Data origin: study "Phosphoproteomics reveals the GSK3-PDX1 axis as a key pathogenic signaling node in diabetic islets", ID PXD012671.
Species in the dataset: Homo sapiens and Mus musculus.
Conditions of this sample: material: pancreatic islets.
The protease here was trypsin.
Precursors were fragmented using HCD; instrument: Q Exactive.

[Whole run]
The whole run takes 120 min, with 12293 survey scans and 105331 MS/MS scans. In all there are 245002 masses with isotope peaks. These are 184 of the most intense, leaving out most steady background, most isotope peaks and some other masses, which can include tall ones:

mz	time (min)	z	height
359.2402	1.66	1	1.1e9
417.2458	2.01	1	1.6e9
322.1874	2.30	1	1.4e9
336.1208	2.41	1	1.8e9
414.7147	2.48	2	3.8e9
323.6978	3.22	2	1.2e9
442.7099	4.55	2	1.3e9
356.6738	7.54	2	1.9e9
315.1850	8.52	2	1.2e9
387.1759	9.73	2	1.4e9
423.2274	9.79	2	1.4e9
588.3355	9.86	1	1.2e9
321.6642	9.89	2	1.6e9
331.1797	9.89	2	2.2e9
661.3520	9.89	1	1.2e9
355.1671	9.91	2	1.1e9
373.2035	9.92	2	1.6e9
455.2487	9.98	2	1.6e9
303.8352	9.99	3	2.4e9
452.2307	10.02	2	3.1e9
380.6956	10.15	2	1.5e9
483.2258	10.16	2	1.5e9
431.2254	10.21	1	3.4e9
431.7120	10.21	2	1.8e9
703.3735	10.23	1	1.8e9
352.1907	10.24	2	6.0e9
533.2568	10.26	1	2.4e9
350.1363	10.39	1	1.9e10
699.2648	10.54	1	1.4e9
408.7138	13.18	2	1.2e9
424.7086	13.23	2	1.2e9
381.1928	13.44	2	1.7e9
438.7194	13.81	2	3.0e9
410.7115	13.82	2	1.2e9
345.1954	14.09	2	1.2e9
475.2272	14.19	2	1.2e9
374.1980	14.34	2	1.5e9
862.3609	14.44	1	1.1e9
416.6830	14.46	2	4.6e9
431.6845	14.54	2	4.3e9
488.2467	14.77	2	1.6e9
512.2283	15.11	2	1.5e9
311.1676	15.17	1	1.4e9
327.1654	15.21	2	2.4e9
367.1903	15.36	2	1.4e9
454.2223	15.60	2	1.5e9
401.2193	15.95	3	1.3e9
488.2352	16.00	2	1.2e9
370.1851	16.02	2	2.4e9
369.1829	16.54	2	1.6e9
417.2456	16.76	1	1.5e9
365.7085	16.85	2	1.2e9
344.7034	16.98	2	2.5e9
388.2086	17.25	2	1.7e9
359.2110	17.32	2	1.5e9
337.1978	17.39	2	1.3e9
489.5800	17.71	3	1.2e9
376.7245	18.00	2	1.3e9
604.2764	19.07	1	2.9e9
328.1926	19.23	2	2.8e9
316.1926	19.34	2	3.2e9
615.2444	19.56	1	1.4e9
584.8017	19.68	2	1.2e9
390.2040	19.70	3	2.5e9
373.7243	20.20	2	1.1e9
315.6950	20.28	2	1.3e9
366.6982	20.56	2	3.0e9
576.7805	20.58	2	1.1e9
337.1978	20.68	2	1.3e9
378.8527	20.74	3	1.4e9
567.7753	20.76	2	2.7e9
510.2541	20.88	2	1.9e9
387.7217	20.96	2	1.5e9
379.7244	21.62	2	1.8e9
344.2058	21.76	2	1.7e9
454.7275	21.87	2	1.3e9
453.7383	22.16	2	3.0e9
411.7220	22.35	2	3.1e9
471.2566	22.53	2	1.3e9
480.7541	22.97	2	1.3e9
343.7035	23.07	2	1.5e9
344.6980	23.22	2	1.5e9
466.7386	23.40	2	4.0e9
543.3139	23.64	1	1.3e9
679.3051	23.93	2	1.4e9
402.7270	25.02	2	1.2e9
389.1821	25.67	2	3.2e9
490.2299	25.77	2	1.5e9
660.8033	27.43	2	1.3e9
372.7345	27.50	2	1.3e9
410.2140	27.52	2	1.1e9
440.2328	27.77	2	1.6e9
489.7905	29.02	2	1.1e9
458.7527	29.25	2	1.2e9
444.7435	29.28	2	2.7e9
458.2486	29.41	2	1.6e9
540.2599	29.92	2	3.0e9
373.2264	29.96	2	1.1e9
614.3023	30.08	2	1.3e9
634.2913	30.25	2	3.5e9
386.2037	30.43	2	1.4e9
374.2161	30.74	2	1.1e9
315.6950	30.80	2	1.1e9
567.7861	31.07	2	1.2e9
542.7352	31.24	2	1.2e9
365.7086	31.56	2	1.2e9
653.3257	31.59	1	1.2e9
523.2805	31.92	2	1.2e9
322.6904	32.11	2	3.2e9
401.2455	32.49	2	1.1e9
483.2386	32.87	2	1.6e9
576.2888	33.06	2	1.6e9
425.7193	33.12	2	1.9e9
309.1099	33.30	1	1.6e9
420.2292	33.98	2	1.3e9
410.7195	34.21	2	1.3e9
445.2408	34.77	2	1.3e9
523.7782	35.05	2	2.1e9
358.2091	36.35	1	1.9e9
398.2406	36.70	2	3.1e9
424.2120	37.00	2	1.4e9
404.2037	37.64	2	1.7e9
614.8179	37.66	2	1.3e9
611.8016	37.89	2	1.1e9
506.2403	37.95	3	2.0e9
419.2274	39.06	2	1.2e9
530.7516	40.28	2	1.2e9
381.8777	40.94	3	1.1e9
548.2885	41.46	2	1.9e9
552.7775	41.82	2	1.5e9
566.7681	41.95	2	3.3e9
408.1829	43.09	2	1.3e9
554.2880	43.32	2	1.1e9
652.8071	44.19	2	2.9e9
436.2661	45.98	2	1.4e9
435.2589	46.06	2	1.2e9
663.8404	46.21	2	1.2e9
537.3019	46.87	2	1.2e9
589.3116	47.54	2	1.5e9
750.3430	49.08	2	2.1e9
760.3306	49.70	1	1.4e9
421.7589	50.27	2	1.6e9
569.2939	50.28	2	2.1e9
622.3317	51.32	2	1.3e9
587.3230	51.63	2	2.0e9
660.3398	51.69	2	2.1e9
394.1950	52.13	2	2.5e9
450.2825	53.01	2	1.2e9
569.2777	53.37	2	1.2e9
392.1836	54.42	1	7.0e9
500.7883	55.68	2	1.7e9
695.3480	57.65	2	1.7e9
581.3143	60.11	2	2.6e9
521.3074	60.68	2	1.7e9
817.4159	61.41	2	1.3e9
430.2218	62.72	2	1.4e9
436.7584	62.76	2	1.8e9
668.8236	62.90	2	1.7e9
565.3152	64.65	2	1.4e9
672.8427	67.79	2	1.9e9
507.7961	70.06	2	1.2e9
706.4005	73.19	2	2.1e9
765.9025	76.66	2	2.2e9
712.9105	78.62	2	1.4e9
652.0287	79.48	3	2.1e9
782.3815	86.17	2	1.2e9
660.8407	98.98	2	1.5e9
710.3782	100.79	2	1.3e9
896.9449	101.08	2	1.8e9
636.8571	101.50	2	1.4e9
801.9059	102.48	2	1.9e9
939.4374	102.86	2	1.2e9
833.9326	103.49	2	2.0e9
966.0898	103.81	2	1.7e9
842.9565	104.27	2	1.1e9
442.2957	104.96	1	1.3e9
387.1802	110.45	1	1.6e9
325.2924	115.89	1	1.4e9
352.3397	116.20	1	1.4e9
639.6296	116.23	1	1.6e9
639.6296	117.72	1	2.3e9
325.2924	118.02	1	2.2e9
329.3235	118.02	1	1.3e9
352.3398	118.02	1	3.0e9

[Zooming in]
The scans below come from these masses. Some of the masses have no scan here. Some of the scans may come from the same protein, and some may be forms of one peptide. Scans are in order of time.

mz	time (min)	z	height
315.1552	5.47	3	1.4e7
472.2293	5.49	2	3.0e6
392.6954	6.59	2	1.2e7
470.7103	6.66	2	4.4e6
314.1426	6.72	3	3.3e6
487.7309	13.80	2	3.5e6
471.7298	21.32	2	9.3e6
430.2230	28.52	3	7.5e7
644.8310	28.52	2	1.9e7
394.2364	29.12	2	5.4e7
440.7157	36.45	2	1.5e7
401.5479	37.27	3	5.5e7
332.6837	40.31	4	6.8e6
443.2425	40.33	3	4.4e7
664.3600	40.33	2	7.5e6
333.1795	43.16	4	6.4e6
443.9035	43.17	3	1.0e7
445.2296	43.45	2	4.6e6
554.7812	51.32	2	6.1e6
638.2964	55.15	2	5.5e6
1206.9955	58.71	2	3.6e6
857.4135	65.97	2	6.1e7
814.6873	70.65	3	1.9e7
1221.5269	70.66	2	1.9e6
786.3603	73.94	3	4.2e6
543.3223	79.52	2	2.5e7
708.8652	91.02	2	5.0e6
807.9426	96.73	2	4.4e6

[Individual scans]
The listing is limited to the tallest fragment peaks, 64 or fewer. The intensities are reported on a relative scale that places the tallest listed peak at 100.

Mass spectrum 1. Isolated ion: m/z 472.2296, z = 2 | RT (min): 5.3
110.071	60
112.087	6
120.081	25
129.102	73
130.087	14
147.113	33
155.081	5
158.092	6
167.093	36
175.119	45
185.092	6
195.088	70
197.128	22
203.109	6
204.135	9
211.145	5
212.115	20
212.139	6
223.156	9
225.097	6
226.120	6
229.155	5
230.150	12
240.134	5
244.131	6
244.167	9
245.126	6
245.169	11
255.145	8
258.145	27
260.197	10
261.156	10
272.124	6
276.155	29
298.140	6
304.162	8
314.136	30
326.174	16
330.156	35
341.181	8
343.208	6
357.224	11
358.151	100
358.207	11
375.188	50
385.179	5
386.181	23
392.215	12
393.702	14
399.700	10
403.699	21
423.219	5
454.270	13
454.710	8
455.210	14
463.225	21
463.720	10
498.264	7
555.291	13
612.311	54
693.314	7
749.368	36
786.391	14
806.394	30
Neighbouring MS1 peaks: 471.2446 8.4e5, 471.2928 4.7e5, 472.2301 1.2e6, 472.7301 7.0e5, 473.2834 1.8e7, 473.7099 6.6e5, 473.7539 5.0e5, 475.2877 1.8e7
Top candidate: HGHGGPPER (confidence 99%)
From: Scaffold attachment factor B2 (SAFB2, Q14151)
Fragment ions:
- imm. H, 110.071
- imm. R-NH3, 112.087
- internal-GP, 155.081
- y1-NH3, 158.092
- a2, 167.093
- y1, 175.119
- b2, 195.088
- b6++, 272.124
- y2, 304.162
- b3-H2O, 314.136
- y7++, 375.188
- y8++, 403.699
- prec-H2O++, 463.225
- prec-NH3++, 463.720
- y4, 498.264
- y5, 555.291
- y6, 612.311
- y7, 749.368
- y8, 806.394

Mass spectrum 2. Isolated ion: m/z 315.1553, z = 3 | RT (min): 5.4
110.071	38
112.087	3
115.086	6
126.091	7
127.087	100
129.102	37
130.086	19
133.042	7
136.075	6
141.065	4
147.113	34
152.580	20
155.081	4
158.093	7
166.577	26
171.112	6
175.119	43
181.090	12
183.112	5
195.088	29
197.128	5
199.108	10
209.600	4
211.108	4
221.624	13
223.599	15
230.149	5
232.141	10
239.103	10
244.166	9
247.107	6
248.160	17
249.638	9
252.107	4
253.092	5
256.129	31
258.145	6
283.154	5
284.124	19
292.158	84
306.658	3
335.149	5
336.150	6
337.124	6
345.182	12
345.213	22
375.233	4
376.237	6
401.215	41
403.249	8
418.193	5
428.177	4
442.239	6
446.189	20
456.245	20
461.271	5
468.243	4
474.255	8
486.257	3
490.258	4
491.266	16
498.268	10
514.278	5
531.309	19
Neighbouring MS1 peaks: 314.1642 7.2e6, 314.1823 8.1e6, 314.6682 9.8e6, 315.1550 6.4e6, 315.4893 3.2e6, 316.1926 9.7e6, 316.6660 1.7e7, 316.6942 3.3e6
The same neutral mass as scan 1, in a different charge state and at about the same time. The peaks in common include that scan's b2, y1 and y4.
Top candidate: HGHGGPPER (confidence 99%)
From: Scaffold attachment factor B2 (SAFB2, Q14151)
Fragment ions:
- imm. H, 110.071
- imm. R-NH3, 112.087
- y1-NH3, 158.093
- b3++, 166.577
- y1, 175.119
- b2, 195.088
- b5++, 223.599
- y4++, 249.638
- internal-GHG, 252.107
- y6++, 306.658
- y3, 401.215
- a5, 418.193
- b5-H2O, 428.177
- b5, 446.189
- y4, 498.268

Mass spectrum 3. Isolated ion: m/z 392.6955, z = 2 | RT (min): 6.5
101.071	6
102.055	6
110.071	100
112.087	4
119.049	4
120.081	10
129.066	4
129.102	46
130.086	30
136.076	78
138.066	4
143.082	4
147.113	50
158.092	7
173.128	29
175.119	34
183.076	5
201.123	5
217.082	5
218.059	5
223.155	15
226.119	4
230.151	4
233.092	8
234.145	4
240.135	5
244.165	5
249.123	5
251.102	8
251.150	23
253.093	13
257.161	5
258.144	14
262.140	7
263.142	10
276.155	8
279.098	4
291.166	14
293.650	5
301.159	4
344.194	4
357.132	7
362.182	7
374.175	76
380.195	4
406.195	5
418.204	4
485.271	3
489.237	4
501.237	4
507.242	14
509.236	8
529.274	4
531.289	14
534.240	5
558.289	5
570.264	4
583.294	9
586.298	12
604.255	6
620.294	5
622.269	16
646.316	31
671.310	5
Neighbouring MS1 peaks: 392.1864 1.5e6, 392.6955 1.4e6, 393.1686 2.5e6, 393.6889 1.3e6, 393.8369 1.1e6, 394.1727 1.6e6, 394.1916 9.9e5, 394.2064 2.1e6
Top candidate: GPAPGEEK (confidence 65%)
From: Zinc finger protein 263 (ZNF263, O14978), if the peptide is right
Fragment ions:
- imm. E, 102.055
- y1-H2O, 129.102
- y1-NH3, 130.086
- y1, 147.113
- b3, 226.119
- y2-H2O, 258.144
- y2, 276.155
- b5-H2O, 362.182
- b5, 380.195
- b6, 509.236

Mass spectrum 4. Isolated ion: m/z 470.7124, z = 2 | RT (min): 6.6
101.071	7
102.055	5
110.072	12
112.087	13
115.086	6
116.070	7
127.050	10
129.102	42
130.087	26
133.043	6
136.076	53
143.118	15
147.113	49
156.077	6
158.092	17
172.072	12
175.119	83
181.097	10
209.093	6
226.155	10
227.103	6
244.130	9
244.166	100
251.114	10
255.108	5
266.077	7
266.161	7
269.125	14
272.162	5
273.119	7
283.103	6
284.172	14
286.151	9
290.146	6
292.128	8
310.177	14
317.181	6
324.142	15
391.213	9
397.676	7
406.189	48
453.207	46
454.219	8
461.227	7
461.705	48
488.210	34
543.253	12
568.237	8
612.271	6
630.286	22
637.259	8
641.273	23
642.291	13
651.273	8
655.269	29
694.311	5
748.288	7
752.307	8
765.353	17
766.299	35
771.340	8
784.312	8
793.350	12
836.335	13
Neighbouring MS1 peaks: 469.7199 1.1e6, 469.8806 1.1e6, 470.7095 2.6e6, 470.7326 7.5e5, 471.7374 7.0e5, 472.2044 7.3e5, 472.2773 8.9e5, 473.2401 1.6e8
Top candidate: ERSDYDR (confidence 99%)
From: Serrate RNA effector molecule homolog (SRRT, Q9BXP5)
Fragment ions:
- a1, 102.055
- imm. R-NH3, 112.087
- imm. Y, 136.076
- y1-NH3, 158.092
- y1, 175.119
- b2-NH3, 269.125
- y2-NH3, 273.119
- b2, 286.151
- y2, 290.146
- y6-NH3++, 397.676
- y6++, 406.189
- y3, 453.207
- prec-H2O++, 461.705
- b4, 488.210
- y4, 568.237
- y5-H2O, 637.259
- b5, 651.273
- y5, 655.269
- b6-H2O, 748.288
- b6, 766.299

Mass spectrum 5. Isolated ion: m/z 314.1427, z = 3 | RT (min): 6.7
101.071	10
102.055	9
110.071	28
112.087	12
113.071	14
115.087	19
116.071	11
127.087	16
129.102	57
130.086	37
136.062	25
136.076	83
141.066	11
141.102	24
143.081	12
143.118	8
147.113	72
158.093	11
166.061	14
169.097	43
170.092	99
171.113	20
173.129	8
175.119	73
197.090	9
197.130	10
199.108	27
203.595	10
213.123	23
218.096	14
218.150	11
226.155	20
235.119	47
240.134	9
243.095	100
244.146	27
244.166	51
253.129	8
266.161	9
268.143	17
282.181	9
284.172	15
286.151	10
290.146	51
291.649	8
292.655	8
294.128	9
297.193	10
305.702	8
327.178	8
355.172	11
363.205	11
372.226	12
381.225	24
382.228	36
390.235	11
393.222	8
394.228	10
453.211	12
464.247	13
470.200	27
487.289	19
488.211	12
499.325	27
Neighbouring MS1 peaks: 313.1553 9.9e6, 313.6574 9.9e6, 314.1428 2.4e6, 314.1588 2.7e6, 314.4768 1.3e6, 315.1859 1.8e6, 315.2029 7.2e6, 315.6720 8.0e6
The same neutral mass as scan 4, at another charge and at about the same time. Recurring here: that scan's b2, b4, y1, y2 and y3.
Top candidate: ERSDYDR (confidence 90%)
From: Serrate RNA effector molecule homolog (SRRT, Q9BXP5)
Fragment ions:
- a1, 102.055
- imm. R-NH3, 112.087
- imm. Y, 136.076
- y1-NH3, 158.093
- y1, 175.119
- b2-H2O, 268.143
- b2, 286.151
- y2, 290.146
- b3-H2O, 355.172
- y3, 453.211
- b4-H2O, 470.200
- b4, 488.211

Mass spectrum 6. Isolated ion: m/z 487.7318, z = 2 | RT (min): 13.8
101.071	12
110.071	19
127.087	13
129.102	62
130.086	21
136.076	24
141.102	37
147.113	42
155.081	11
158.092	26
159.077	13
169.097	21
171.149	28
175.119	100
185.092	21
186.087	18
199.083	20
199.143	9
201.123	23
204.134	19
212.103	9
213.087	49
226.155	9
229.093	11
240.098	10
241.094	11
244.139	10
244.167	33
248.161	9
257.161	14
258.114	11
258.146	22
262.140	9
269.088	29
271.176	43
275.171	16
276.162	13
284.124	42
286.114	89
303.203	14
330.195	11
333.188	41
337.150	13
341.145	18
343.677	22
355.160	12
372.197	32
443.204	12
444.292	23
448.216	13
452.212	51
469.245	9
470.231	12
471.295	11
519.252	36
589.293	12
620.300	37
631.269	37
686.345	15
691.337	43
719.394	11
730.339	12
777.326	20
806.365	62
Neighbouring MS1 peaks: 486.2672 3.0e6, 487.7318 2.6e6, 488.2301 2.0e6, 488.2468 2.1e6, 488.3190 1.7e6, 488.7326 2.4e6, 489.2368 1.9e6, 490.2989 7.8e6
Top candidate: APDATADTGR (confidence 99%)
From: Alpha-mannosidase 2C1 (MAN2C1, Q9NTJ4)
Fragment ions:
- a2, 141.102
- y1-NH3, 158.092
- b2, 169.097
- y1, 175.119
- b3, 284.124
- y3, 333.188
- b4-H2O, 337.150
- b4, 355.160
- y9-H2O++, 443.204
- y4, 448.216
- y9++, 452.212
- y5, 519.252
- y6, 620.300
- y7, 691.337
- y8, 806.365

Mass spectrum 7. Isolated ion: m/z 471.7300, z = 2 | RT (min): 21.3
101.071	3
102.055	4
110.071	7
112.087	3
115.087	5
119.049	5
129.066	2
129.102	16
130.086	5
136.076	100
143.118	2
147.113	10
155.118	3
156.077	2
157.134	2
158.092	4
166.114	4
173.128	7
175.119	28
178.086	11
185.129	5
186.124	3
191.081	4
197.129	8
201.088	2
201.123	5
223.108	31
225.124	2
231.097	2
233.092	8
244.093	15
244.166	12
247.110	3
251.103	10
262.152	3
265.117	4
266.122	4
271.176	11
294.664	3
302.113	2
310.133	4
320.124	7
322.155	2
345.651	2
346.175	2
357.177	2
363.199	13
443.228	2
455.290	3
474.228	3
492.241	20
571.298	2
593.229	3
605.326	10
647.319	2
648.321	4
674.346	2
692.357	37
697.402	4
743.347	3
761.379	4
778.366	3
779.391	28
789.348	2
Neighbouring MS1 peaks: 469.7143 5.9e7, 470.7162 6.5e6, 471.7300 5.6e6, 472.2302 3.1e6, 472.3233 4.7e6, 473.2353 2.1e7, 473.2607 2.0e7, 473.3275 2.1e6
Top candidate: YSSLETSR (confidence 99%)
From: Geranylgeranyl transferase type-1 subunit beta (PGGT1B, P53609)
Fragment ions:
- imm. E, 102.055
- imm. R-NH3, 112.087
- imm. Y, 136.076
- y1-NH3, 158.092
- internal-SL-CO, 173.128
- y1, 175.119
- internal-SL, 201.123
- a2, 223.108
- internal-ET, 231.097
- b2-H2O, 233.092
- b2, 251.103
- y2, 262.152
- b3-H2O, 320.124
- y3-NH3, 346.175
- y3, 363.199
- y4-H2O, 474.228
- y4, 492.241
- y5, 605.326
- y6-H2O, 674.346
- y6, 692.357
- y7-H2O, 761.379
- y7, 779.391

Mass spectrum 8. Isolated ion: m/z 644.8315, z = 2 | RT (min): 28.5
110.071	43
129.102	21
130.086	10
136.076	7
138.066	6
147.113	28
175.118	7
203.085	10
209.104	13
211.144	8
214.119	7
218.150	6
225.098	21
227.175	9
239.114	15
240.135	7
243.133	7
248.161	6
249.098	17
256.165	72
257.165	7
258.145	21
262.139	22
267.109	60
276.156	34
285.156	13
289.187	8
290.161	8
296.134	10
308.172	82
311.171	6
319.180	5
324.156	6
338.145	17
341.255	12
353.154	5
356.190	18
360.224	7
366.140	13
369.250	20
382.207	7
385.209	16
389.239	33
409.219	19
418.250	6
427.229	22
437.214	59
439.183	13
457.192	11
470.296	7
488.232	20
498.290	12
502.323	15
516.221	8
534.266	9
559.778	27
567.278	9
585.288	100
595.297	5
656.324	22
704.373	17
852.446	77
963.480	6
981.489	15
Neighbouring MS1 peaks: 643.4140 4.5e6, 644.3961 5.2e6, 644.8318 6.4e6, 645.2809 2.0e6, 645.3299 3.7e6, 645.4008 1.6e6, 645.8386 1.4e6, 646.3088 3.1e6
Top candidate: VAHEPVAPPEDK (confidence 99%)
From: Phosphatidate cytidylyltransferase 2 (CDS2, O95674)
Fragment ions:
- imm. H, 110.071
- y1-H2O, 129.102
- y1-NH3, 130.086
- y1, 147.113
- internal-AH, 209.104
- internal-HE-CO, 239.114
- internal-HE-H2O, 249.098
- y2, 262.139
- internal-HE, 267.109
- b3-H2O, 290.161
- b3, 308.172
- internal-PPE, 324.156
- internal-AHE, 338.145
- a4, 409.219
- b4, 437.214
- internal-PPED, 439.183
- y4, 488.232
- b5, 534.266
- y10++, 559.778
- y5-H2O, 567.278
- y5, 585.288
- y11++, 595.297
- y6, 656.324
- b7, 704.373
- y8, 852.446
- y9-H2O, 963.480
- y9, 981.489

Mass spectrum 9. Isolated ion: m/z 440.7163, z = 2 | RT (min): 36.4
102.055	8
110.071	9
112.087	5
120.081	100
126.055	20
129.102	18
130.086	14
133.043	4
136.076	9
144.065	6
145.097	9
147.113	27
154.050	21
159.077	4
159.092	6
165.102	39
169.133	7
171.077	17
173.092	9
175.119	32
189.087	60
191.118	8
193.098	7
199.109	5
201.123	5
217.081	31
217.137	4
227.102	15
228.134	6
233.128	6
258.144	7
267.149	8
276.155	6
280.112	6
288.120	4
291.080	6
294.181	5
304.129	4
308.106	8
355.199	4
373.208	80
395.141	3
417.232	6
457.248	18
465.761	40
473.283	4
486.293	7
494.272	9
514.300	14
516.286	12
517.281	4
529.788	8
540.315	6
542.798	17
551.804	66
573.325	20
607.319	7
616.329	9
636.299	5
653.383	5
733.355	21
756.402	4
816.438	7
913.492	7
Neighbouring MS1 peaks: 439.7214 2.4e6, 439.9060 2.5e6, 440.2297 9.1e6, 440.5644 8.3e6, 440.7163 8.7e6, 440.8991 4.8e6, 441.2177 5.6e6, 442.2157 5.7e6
Top candidate: FC[Carbamidomethyl]SLPEK (confidence 99%)
From: Tripeptidyl-peptidase 2 (TPP2, P29144)
Fragment ions:
- imm. E, 102.055
- imm. F, 120.081
- y1-H2O, 129.102
- y1-NH3, 130.086
- imm. C(cam), 133.043
- y1, 147.113
- y2-H2O, 258.144
- y2, 276.155
- a2, 280.112
- b2, 308.106
- y3-H2O, 355.199
- y3, 373.208
- b3, 395.141
- y4, 486.293
- y5, 573.325
- y6, 733.355

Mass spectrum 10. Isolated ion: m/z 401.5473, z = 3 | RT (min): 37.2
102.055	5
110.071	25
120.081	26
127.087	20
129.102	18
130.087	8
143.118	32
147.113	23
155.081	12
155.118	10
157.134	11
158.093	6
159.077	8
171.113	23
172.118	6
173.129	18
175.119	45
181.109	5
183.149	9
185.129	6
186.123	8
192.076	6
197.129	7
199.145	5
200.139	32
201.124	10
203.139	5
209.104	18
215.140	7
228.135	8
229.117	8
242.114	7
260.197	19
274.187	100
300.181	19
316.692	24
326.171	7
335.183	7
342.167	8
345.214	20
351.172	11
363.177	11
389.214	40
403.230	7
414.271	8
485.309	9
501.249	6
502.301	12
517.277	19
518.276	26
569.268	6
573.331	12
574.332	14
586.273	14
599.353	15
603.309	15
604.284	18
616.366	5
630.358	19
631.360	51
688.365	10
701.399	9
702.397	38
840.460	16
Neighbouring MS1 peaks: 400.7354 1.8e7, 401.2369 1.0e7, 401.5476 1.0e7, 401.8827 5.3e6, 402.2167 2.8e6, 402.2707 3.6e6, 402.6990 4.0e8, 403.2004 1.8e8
Top candidate: GPAHPGSPIDVR (confidence 99%)
From: Carboxypeptidase A1 (CPA1, P15085)
Fragment ions:
- imm. H, 110.071
- a2, 127.087
- b2, 155.081
- y1-NH3, 158.093
- y1, 175.119
- internal-PGS, 242.114
- y2, 274.187
- y5++, 300.181
- internal-PID, 326.171
- y6-NH3++, 335.183
- b8-H2O++, 342.167
- b8++, 351.172
- b4, 363.177
- y3, 389.214
- y4, 502.301
- b7-H2O, 586.273
- y5, 599.353
- b7, 604.284
- y8, 840.460

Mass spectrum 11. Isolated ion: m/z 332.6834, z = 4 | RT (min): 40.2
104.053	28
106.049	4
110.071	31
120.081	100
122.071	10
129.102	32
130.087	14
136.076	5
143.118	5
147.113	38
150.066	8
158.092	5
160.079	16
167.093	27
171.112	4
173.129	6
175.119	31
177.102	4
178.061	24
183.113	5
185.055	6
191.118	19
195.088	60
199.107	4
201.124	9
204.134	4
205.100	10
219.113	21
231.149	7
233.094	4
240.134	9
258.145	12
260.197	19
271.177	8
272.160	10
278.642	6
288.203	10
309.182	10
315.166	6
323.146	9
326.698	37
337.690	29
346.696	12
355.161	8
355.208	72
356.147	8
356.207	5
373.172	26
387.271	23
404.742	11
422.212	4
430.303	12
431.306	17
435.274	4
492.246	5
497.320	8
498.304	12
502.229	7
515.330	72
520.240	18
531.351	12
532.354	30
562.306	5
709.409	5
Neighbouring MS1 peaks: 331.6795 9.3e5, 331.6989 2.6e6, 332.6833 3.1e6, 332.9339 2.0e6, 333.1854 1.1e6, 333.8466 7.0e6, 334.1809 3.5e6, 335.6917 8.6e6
Top candidate: KEDFVGHQVLR (confidence 99%)
From: Carboxypeptidase A1 (CPA1, P15085)
Fragment ions:
- imm. H, 110.071
- imm. F, 120.081
- y1-NH3, 158.092
- internal-GH-CO, 167.093
- y1, 175.119
- internal-GH, 195.088
- b2-H2O, 240.134
- b2, 258.145
- y2-NH3, 271.177
- y2, 288.203
- internal-GHQ, 323.146
- y5++, 326.698
- y6-NH3++, 346.696
- b3-H2O, 355.161
- y6++, 355.208
- b3-NH3, 356.147
- b3, 373.172
- y3, 387.271
- y7++, 404.742
- internal-VGHQ, 422.212
- a4, 492.246
- y4-H2O, 497.320
- y4-NH3, 498.304
- b4-H2O, 502.229
- y4, 515.330
- b4, 520.240
- y6, 709.409

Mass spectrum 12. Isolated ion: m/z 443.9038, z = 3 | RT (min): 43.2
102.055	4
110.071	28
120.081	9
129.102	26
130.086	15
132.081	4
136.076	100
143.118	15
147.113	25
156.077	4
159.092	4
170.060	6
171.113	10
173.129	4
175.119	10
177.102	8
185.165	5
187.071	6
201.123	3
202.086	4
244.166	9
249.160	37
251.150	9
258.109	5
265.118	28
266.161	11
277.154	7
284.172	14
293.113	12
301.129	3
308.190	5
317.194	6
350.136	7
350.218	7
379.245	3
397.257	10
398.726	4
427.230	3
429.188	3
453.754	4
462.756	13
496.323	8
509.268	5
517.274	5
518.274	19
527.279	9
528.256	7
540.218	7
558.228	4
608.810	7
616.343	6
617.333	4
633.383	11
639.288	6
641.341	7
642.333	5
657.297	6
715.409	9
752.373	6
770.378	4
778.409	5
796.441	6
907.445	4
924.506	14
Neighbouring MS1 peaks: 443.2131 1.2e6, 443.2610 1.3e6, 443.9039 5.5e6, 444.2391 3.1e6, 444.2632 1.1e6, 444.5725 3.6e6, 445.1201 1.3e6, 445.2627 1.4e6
Top candidate: IYEGAYHVLHK (confidence 99%)
From: Monoglyceride lipase (MGLL, Q99685)
Fragment ions:
- imm. E, 102.055
- imm. H, 110.071
- y1-H2O, 129.102
- y1-NH3, 130.086
- imm. Y, 136.076
- y1, 147.113
- internal-EG, 187.071
- a2, 249.160
- internal-LH, 251.150
- internal-EGA, 258.109
- internal-YE-CO, 265.118
- y2-H2O, 266.161
- b2, 277.154
- y2, 284.172
- internal-YE, 293.113
- internal-YH, 301.129
- y5++, 317.194
- internal-YEG, 350.136
- internal-HVL, 350.218
- y3-H2O, 379.245
- y3, 397.257
- y6++, 398.726
- internal-GAYH, 429.188
- y8++, 462.756
- y4, 496.323
- y9-H2O++, 518.274
- y9++, 527.279
- y10++, 608.810
- y5, 633.383
- y6, 796.441
- y8, 924.506

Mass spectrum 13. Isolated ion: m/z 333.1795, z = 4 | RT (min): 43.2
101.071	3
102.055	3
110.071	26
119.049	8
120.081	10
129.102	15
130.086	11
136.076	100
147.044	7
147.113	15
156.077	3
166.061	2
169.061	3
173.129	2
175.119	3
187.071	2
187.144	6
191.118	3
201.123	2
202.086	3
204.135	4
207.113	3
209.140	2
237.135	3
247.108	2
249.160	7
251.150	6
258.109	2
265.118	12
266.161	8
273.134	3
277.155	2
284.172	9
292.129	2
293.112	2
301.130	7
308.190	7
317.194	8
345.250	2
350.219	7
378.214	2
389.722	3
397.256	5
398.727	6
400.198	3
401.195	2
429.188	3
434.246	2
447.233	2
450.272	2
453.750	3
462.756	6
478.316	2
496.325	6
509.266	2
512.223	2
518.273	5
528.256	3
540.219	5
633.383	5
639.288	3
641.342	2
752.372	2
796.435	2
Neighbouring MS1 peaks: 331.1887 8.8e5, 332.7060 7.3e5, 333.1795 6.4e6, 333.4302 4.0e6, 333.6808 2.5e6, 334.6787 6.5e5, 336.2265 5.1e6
Same neutral mass as scan 12, in a different charge state and at about the same time. Shared peaks include that scan's y1, y2, y3, y4, y5, y5++, y6++ and y8++.
Top candidate: IYEGAYHVLHK (confidence 99%)
From: Monoglyceride lipase (MGLL, Q99685)
Fragment ions:
- imm. E, 102.055
- imm. H, 110.071
- y1-H2O, 129.102
- y1-NH3, 130.086
- imm. Y, 136.076
- y1, 147.113
- internal-EG-H2O, 169.061
- internal-EG, 187.071
- internal-HV-CO, 209.140
- internal-HV, 237.135
- a2, 249.160
- internal-LH, 251.150
- internal-EGA, 258.109
- internal-YE-CO, 265.118
- y2-H2O, 266.161
- internal-YH-CO, 273.134
- b2, 277.155
- y2, 284.172
- internal-GAY, 292.129
- internal-YE, 293.112
- internal-YH, 301.130
- y5++, 317.194
- internal-HVL, 350.219
- y3, 397.256
- y6++, 398.727
- internal-YHV, 400.198
- internal-GAYH, 429.188
- y7++, 434.246
- y8++, 462.756
- y4-H2O, 478.316
- y4, 496.325
- y9-H2O++, 518.273
- y5, 633.383

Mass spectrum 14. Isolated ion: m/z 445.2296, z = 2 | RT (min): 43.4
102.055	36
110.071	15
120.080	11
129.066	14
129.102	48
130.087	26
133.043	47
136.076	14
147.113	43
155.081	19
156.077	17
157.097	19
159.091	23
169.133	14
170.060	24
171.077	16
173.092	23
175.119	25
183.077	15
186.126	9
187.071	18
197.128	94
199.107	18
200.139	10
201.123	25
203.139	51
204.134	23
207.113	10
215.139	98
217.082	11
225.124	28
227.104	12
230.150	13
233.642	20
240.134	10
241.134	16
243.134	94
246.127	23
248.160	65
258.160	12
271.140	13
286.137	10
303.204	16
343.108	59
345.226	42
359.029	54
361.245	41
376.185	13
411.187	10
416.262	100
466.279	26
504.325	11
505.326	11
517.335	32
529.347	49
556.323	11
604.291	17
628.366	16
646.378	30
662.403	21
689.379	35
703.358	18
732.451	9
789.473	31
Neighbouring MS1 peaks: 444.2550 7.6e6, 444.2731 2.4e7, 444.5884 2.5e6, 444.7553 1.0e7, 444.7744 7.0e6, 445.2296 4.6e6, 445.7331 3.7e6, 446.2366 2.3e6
Top candidate: EAC[Carbamidomethyl]LAGLR (confidence 90%)
From: Geranylgeranyl transferase type-1 subunit beta (PGGT1B, P53609)
Fragment ions:
- a1, 102.055
- imm. C(cam), 133.043
- a2, 173.092
- y1, 175.119
- b2-H2O, 183.077
- b3-H2O, 343.108
- y3, 345.226
- y4, 416.262
- y5, 529.347
- y6, 689.379

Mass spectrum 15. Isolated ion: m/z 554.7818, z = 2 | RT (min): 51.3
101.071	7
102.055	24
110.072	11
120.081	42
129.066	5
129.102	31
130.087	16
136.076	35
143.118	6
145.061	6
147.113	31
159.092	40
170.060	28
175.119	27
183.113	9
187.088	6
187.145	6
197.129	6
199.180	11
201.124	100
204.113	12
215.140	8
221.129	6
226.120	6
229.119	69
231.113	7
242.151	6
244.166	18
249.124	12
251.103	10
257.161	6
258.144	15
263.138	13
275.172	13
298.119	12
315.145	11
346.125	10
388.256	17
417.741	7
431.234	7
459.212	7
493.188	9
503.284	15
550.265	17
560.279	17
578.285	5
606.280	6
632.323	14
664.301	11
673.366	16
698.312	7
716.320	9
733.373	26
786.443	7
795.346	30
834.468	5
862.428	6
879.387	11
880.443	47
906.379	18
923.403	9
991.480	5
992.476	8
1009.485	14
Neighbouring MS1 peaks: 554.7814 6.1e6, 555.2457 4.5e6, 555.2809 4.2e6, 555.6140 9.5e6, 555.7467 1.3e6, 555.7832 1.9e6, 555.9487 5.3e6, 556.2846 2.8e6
Top candidate: VEFTEDLQK (confidence 99%)
From: Unconventional prefoldin RPB5 interactor 1 (URI1, O94763)
Fragment ions:
- imm. Q, 101.071
- imm. E, 102.055
- imm. F, 120.081
- y1-H2O, 129.102
- y1-NH3, 130.087
- y1, 147.113
- a2, 201.124
- internal-FT-CO, 221.129
- b2, 229.119
- internal-FT-H2O, 231.113
- internal-LQ, 242.151
- internal-FT, 249.124
- y2-H2O, 257.161
- y2-NH3, 258.144
- y2, 275.172
- internal-TED, 346.125
- y3, 388.256
- internal-TEDL, 459.212
- y4, 503.284
- a5, 578.285
- b5, 606.280
- y5, 632.323
- y6, 733.373
- y7-H2O, 862.428
- y7, 880.443
- y8-H2O, 991.480
- y8, 1009.485
Probable second peptide in the scan: EREEATYLLEQQR (3+, m/z 555.61): y1 175.119, y3 431.234, y4 560.279, y5 673.366, b6 716.320, y6 786.443, b7 879.387, b8 992.476

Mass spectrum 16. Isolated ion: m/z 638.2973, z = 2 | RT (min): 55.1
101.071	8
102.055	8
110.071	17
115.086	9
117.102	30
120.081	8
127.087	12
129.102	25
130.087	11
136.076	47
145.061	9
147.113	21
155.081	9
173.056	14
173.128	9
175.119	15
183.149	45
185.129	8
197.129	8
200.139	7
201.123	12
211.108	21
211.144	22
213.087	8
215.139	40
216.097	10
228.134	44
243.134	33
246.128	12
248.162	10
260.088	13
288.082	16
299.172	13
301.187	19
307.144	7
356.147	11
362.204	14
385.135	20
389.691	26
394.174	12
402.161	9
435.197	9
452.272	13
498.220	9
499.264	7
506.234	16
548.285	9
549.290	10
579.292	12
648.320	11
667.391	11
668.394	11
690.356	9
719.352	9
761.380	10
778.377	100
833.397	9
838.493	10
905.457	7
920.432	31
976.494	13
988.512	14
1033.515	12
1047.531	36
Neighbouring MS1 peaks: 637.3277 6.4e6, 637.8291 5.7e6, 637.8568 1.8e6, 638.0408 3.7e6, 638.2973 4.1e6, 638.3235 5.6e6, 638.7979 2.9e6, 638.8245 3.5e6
Top candidate: DGDPLPSSLSC[Carbamidomethyl]K (confidence 99%)
From: Diphosphomevalonate decarboxylase (MVD, P53602)
Fragment ions:
- y1-H2O, 129.102
- y1-NH3, 130.087
- a2, 145.061
- y1, 147.113
- b2, 173.056
- a3, 260.088
- b3, 288.082
- y2, 307.144
- b4, 385.135
- y7++, 389.691
- y3, 394.174
- b5, 498.220
- y7, 778.377
- y9, 988.512

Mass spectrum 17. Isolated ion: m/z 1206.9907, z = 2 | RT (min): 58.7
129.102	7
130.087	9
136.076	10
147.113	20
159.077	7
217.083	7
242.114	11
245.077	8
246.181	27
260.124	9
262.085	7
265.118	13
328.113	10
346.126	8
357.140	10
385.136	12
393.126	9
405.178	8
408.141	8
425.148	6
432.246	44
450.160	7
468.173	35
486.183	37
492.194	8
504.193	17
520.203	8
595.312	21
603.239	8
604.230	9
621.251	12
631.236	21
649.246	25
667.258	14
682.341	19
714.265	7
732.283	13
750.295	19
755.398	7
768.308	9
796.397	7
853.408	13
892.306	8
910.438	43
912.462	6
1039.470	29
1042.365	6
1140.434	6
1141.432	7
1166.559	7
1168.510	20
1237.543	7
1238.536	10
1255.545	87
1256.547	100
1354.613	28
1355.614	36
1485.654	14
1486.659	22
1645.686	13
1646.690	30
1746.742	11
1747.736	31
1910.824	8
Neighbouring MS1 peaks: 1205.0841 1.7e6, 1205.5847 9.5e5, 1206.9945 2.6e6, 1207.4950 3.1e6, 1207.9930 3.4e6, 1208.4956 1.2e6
Top candidate: EDTGTYTC[Carbamidomethyl]MVSEEGGNSYGEVK (confidence 99%)
From: Junctional adhesion molecule A (F11R, Q9Y624)
Fragment ions:
- y1-H2O, 129.102
- y1-NH3, 130.087
- imm. Y, 136.076
- y1, 147.113
- internal-TG, 159.077
- a2, 217.083
- internal-TGT-H2O, 242.114
- b2, 245.077
- y2, 246.181
- internal-TGT, 260.124
- internal-TC[Carbamidomethyl], 262.085
- internal-TY, 265.118
- b3-H2O, 328.113
- b3, 346.126
- b4-H2O, 385.136
- internal-TC[Carbamidomethyl]M, 393.126
- internal-YTC[Carbamidomethyl], 425.148
- y4, 432.246
- b5-H2O, 486.183
- internal-TC[Carbamidomethyl]MV, 492.194
- b5, 504.193
- y5, 595.312
- b6-H2O, 649.246
- b6, 667.258
- y6, 682.341
- b7-H2O, 750.295
- b7, 768.308
- y8, 853.408
- y10, 1039.470
- b10-H2O, 1140.434
- b10-H2O iso1, 1141.432
- y11, 1168.510
- y12-H2O, 1237.543
- y12, 1255.545
- y12 iso1, 1256.547
- y13, 1354.613
- y13 iso1, 1355.614
- y14, 1485.654
- y14 iso1, 1486.659
- y15, 1645.686
- y16, 1746.742

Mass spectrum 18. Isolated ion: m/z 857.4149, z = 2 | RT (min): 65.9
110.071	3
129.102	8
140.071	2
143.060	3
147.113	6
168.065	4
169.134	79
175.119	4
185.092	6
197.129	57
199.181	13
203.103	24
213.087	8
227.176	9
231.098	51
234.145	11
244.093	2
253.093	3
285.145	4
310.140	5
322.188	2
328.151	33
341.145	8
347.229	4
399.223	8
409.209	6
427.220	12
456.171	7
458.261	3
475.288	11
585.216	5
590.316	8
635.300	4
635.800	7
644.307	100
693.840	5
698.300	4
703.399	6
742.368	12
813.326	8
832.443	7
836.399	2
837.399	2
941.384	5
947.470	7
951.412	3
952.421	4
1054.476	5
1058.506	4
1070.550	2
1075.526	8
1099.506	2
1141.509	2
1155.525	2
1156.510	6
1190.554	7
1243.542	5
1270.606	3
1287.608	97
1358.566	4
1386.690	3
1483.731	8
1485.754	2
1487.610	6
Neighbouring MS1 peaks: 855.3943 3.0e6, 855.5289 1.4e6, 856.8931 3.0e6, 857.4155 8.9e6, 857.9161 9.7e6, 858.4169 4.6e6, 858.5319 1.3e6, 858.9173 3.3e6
Top candidate: TEPVPDQDELDQLSK (confidence 99%)
From: Carboxypeptidase A1 (CPA1, P15085)
Fragment ions:
- y1-H2O, 129.102
- y1, 147.113
- internal-PV-CO, 169.134
- internal-PV, 197.129
- a2, 203.103
- b2-H2O, 213.087
- b2, 231.098
- y2, 234.145
- internal-DQ, 244.093
- b3-H2O, 310.140
- b3, 328.151
- internal-PDQ, 341.145
- y3, 347.229
- a4, 399.223
- b4-H2O, 409.209
- b4, 427.220
- internal-PDQD, 456.171
- y4-NH3, 458.261
- y4, 475.288
- internal-PDQDE, 585.216
- y5, 590.316
- y11-H2O++, 635.300
- y11-NH3++, 635.800
- y11++, 644.307
- y12++, 693.840
- internal-PDQDEL, 698.300
- y6, 703.399
- y13++, 742.368
- y7, 832.443
- y8, 947.470
- y9-NH3, 1058.506
- y9, 1075.526
- y10, 1190.554
- y11, 1287.608
- y13, 1483.731

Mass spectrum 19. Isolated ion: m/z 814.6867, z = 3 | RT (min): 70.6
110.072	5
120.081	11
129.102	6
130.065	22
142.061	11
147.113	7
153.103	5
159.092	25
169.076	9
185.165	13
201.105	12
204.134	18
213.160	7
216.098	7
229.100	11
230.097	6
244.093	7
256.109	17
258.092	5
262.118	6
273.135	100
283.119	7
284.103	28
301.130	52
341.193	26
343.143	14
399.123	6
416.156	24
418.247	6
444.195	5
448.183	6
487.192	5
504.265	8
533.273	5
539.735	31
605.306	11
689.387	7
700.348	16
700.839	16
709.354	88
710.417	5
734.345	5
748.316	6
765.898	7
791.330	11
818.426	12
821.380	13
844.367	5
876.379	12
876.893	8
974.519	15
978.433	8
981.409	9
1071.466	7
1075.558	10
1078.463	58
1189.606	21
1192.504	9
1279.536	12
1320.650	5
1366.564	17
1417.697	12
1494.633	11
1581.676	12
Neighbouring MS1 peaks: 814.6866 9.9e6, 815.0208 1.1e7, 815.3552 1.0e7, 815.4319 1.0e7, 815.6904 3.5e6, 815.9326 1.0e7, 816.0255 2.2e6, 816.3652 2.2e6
Top candidate: NWDAGFGLSGASSNPC[Carbamidomethyl]SETYHGK (confidence 99%)
From: Carboxypeptidase A1 (CPA1, P15085)
Fragment ions:
- imm. H, 110.072
- imm. F, 120.081
- y1-H2O, 129.102
- y1, 147.113
- imm. W, 159.092
- y2, 204.134
- internal-SGA, 216.098
- internal-PC[Carbamidomethyl]-CO, 230.097
- internal-DAG, 244.093
- internal-PC[Carbamidomethyl], 258.092
- internal-GFG, 262.118
- a2, 273.135
- b2-H2O, 283.119
- b2-NH3, 284.103
- b2, 301.130
- y3, 341.193
- b3, 416.156
- b4, 487.192
- y9++, 539.735
- y5, 605.306
- y6, 734.345
- y15++, 791.330
- y7, 821.380
- b8-NH3, 844.367
- y17++, 876.379
- y19++, 978.433
- y8, 981.409
- y21++, 1071.466
- y9, 1078.463
- y10, 1192.504
- y11, 1279.536
- y12, 1366.564
- y14, 1494.633

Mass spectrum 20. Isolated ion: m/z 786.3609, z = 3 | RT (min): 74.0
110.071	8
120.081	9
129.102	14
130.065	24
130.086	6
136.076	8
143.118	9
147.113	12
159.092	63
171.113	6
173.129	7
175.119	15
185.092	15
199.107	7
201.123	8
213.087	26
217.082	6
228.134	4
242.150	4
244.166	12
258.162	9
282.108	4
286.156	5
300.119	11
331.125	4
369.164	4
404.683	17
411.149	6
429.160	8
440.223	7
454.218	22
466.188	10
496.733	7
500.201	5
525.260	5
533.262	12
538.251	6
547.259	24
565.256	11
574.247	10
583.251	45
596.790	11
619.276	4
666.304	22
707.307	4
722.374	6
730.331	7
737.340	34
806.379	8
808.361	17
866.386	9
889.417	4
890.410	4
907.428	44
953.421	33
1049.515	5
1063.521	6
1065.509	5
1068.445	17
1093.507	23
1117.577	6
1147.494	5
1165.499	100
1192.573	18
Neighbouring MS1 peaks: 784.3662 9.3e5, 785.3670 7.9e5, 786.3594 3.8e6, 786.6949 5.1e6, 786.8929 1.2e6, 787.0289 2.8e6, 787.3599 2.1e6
Top candidate: TPSNEHAAVWVPDSEATVC[Carbamidomethyl]MR (confidence 99%)
From: Pleckstrin homology domain-containing family F member 2 (PLEKHF2, Q9H8W4)
Fragment ions:
- imm. H, 110.071
- imm. W, 159.092
- a2, 171.113
- internal-TV-CO, 173.129
- y1, 175.119
- internal-PS, 185.092
- b2, 199.107
- internal-TV, 201.123
- internal-PD, 213.087
- internal-SE, 217.082
- internal-AAV, 242.150
- internal-VW-CO, 258.162
- internal-PDS-H2O, 282.108
- internal-VW, 286.156
- internal-PDS, 300.119
- internal-SNE, 331.125
- b7++, 369.164
- b8++, 404.683
- internal-PDSE, 429.160
- b9++, 454.218
- y3, 466.188
- internal-PDSEA, 500.201
- b10-H2O++, 538.251
- b10++, 547.259
- y4, 565.256
- y10-H2O++, 574.247
- y10++, 583.251
- b11++, 596.790
- y5, 666.304
- y6, 737.340
- b8, 808.361
- y7, 866.386
- b9-H2O, 889.417
- b9-NH3, 890.410
- b9, 907.428
- y8, 953.421
- a10, 1065.509
- y9, 1068.445
- b10, 1093.507
- y10-H2O, 1147.494
- y10, 1165.499
- b11, 1192.573

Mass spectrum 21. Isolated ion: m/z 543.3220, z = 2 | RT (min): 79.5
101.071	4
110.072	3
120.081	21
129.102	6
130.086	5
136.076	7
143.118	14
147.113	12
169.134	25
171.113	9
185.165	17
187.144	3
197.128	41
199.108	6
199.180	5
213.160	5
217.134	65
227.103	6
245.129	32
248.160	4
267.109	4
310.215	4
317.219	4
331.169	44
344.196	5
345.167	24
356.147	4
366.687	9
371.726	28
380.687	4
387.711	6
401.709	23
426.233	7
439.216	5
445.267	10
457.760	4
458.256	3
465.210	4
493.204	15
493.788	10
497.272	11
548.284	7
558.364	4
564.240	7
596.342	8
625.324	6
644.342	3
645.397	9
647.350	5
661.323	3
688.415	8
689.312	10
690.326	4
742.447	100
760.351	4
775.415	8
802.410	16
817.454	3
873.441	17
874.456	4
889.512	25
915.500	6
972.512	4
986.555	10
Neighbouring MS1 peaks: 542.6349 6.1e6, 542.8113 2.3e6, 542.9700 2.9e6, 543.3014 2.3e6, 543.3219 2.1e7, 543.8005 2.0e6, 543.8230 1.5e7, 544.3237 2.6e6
Top candidate: VPFPSIQAVK (confidence 99%)
From: Carboxypeptidase A1 (CPA1, P15085)
Fragment ions:
- imm. Q, 101.071
- imm. F, 120.081
- y1-H2O, 129.102
- y1-NH3, 130.086
- y1, 147.113
- a2, 169.134
- b2, 197.128
- y3, 317.219
- b3, 344.196
- y7++, 371.726
- internal-PSIQ, 426.233
- y8++, 445.267
- y9++, 493.788
- internal-PSIQA, 497.272
- y5, 558.364
- internal-PSIQAV, 596.342
- y6, 645.397
- y7, 742.447
- y8, 889.512
- y9, 986.555

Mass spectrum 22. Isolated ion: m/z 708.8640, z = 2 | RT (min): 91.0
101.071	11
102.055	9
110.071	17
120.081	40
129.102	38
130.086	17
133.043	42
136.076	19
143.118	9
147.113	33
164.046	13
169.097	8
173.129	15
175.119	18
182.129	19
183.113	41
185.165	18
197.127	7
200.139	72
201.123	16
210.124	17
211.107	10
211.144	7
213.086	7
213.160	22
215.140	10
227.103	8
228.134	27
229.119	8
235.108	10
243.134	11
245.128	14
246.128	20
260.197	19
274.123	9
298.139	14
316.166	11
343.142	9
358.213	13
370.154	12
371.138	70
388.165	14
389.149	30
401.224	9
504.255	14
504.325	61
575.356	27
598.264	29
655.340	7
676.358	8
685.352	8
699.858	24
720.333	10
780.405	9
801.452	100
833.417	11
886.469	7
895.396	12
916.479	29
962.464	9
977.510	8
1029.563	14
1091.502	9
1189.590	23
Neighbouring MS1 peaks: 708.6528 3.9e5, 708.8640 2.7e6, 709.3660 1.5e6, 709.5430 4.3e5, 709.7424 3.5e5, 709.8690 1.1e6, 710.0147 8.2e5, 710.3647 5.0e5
Top candidate: QVC[Carbamidomethyl]LDPEAPFLK (confidence 99%)
From: C-X-C motif chemokine 6 (CXCL6, P80162)
Fragment ions:
- a1, 101.071
- imm. E, 102.055
- imm. F, 120.081
- y1-H2O, 129.102
- y1-NH3, 130.086
- imm. C(cam), 133.043
- y1, 147.113
- internal-AP, 169.097
- a2, 200.139
- internal-LD-CO, 201.123
- b2-H2O, 210.124
- b2-NH3, 211.107
- internal-DP, 213.086
- internal-PE, 227.103
- b2, 228.134
- internal-LD, 229.119
- internal-PF, 245.128
- internal-C[Carbamidomethyl]L-CO, 246.128
- y2, 260.197
- internal-C[Carbamidomethyl]L, 274.123
- internal-PEA, 298.139
- internal-APF, 316.166
- internal-PFL, 358.213
- b3-H2O, 370.154
- b3-NH3, 371.138
- b3, 388.165
- internal-C[Carbamidomethyl]LD, 389.149
- y7++, 401.224
- y5, 575.356
- b5-H2O, 598.264
- prec-H2O++, 699.858
- y7, 801.452
- b8-H2O, 895.396
- y8, 916.479
- y9, 1029.563
- y10, 1189.590

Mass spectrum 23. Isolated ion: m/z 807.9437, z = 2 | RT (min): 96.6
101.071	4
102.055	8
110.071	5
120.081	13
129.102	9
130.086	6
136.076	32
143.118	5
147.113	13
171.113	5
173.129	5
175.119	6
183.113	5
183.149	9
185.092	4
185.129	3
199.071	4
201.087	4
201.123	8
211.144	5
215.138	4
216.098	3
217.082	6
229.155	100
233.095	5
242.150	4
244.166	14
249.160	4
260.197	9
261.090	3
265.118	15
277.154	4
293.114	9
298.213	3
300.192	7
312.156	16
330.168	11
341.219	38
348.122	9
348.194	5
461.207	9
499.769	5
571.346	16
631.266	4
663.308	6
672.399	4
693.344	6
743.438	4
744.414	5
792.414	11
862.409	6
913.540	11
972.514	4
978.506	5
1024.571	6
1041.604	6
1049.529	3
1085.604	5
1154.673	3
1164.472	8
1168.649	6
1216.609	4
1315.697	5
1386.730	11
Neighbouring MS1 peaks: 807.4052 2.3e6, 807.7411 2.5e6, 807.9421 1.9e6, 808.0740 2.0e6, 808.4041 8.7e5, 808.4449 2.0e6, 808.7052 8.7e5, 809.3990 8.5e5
Top candidate: ISEMIQGLATPVDLK (confidence 99%)
From: Integrator complex subunit 7 (INTS7, Q9NVH2)
Fragment ions:
- imm. Q, 101.071
- imm. E, 102.055
- y1-H2O, 129.102
- y1-NH3, 130.086
- y1, 147.113
- a2, 173.129
- b2-H2O, 183.113
- b2, 201.123
- internal-GLA, 242.150
- y2, 260.197
- b3-H2O, 312.156
- b3, 330.168
- internal-SEM, 348.122
- b4, 461.207
- y5, 571.346
- y6, 672.399
- y7, 743.438
- y9, 913.540
- y10-NH3, 1024.571
- y10, 1041.604
- y11, 1154.673

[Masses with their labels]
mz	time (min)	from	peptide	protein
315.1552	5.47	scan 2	HGHGGPPER	SAFB2
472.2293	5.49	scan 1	HGHGGPPER	SAFB2
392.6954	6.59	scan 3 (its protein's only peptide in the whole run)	GPAPGEEK (uncertain)	ZNF263, if the peptide is right (rests on one peptide)
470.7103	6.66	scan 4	ERSDYDR	SRRT
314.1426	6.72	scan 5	ERSDYDR	SRRT
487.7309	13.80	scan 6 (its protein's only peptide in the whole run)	APDATADTGR	MAN2C1 (rests on one peptide)
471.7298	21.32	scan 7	YSSLETSR	PGGT1B
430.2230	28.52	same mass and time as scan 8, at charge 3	VAHEPVAPPEDK	CDS2
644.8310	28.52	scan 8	VAHEPVAPPEDK	CDS2
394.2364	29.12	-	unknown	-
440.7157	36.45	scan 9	FC[Carbamidomethyl]SLPEK	TPP2
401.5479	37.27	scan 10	GPAHPGSPIDVR	CPA1
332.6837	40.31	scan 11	KEDFVGHQVLR	CPA1
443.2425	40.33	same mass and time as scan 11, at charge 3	KEDFVGHQVLR	CPA1
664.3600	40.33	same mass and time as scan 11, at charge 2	KEDFVGHQVLR	CPA1
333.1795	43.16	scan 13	IYEGAYHVLHK	MGLL
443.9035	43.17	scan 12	IYEGAYHVLHK	MGLL
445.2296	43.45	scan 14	EAC[Carbamidomethyl]LAGLR	PGGT1B
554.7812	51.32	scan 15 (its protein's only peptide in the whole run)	VEFTEDLQK	URI1 (rests on one peptide)
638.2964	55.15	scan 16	DGDPLPSSLSC[Carbamidomethyl]K	MVD
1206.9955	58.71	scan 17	EDTGTYTC[Carbamidomethyl]MVSEEGGNSYGEVK	F11R
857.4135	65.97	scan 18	TEPVPDQDELDQLSK	CPA1
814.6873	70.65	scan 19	NWDAGFGLSGASSNPC[Carbamidomethyl]SETYHGK	CPA1
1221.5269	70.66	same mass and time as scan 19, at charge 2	NWDAGFGLSGASSNPC[Carbamidomethyl]SETYHGK	CPA1
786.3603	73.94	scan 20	TPSNEHAAVWVPDSEATVC[Carbamidomethyl]MR	PLEKHF2
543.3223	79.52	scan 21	VPFPSIQAVK	CPA1
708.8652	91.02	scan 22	QVC[Carbamidomethyl]LDPEAPFLK	CXCL6
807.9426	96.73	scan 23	ISEMIQGLATPVDLK	INTS7

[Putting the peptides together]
- Scans 7 and 14: 2 peptides of Geranylgeranyl transferase type-1 subunit beta (PGGT1B, P53609). These scans cover residues 40-47 and 145-152 of its 377 residues.
- Scans 10, 11, 18, 19 and 21: 5 peptides of Carboxypeptidase A1 (CPA1, P15085). These scans cover residues 17-27, 55-76, 256-278 and 320-334 of its 419 residues.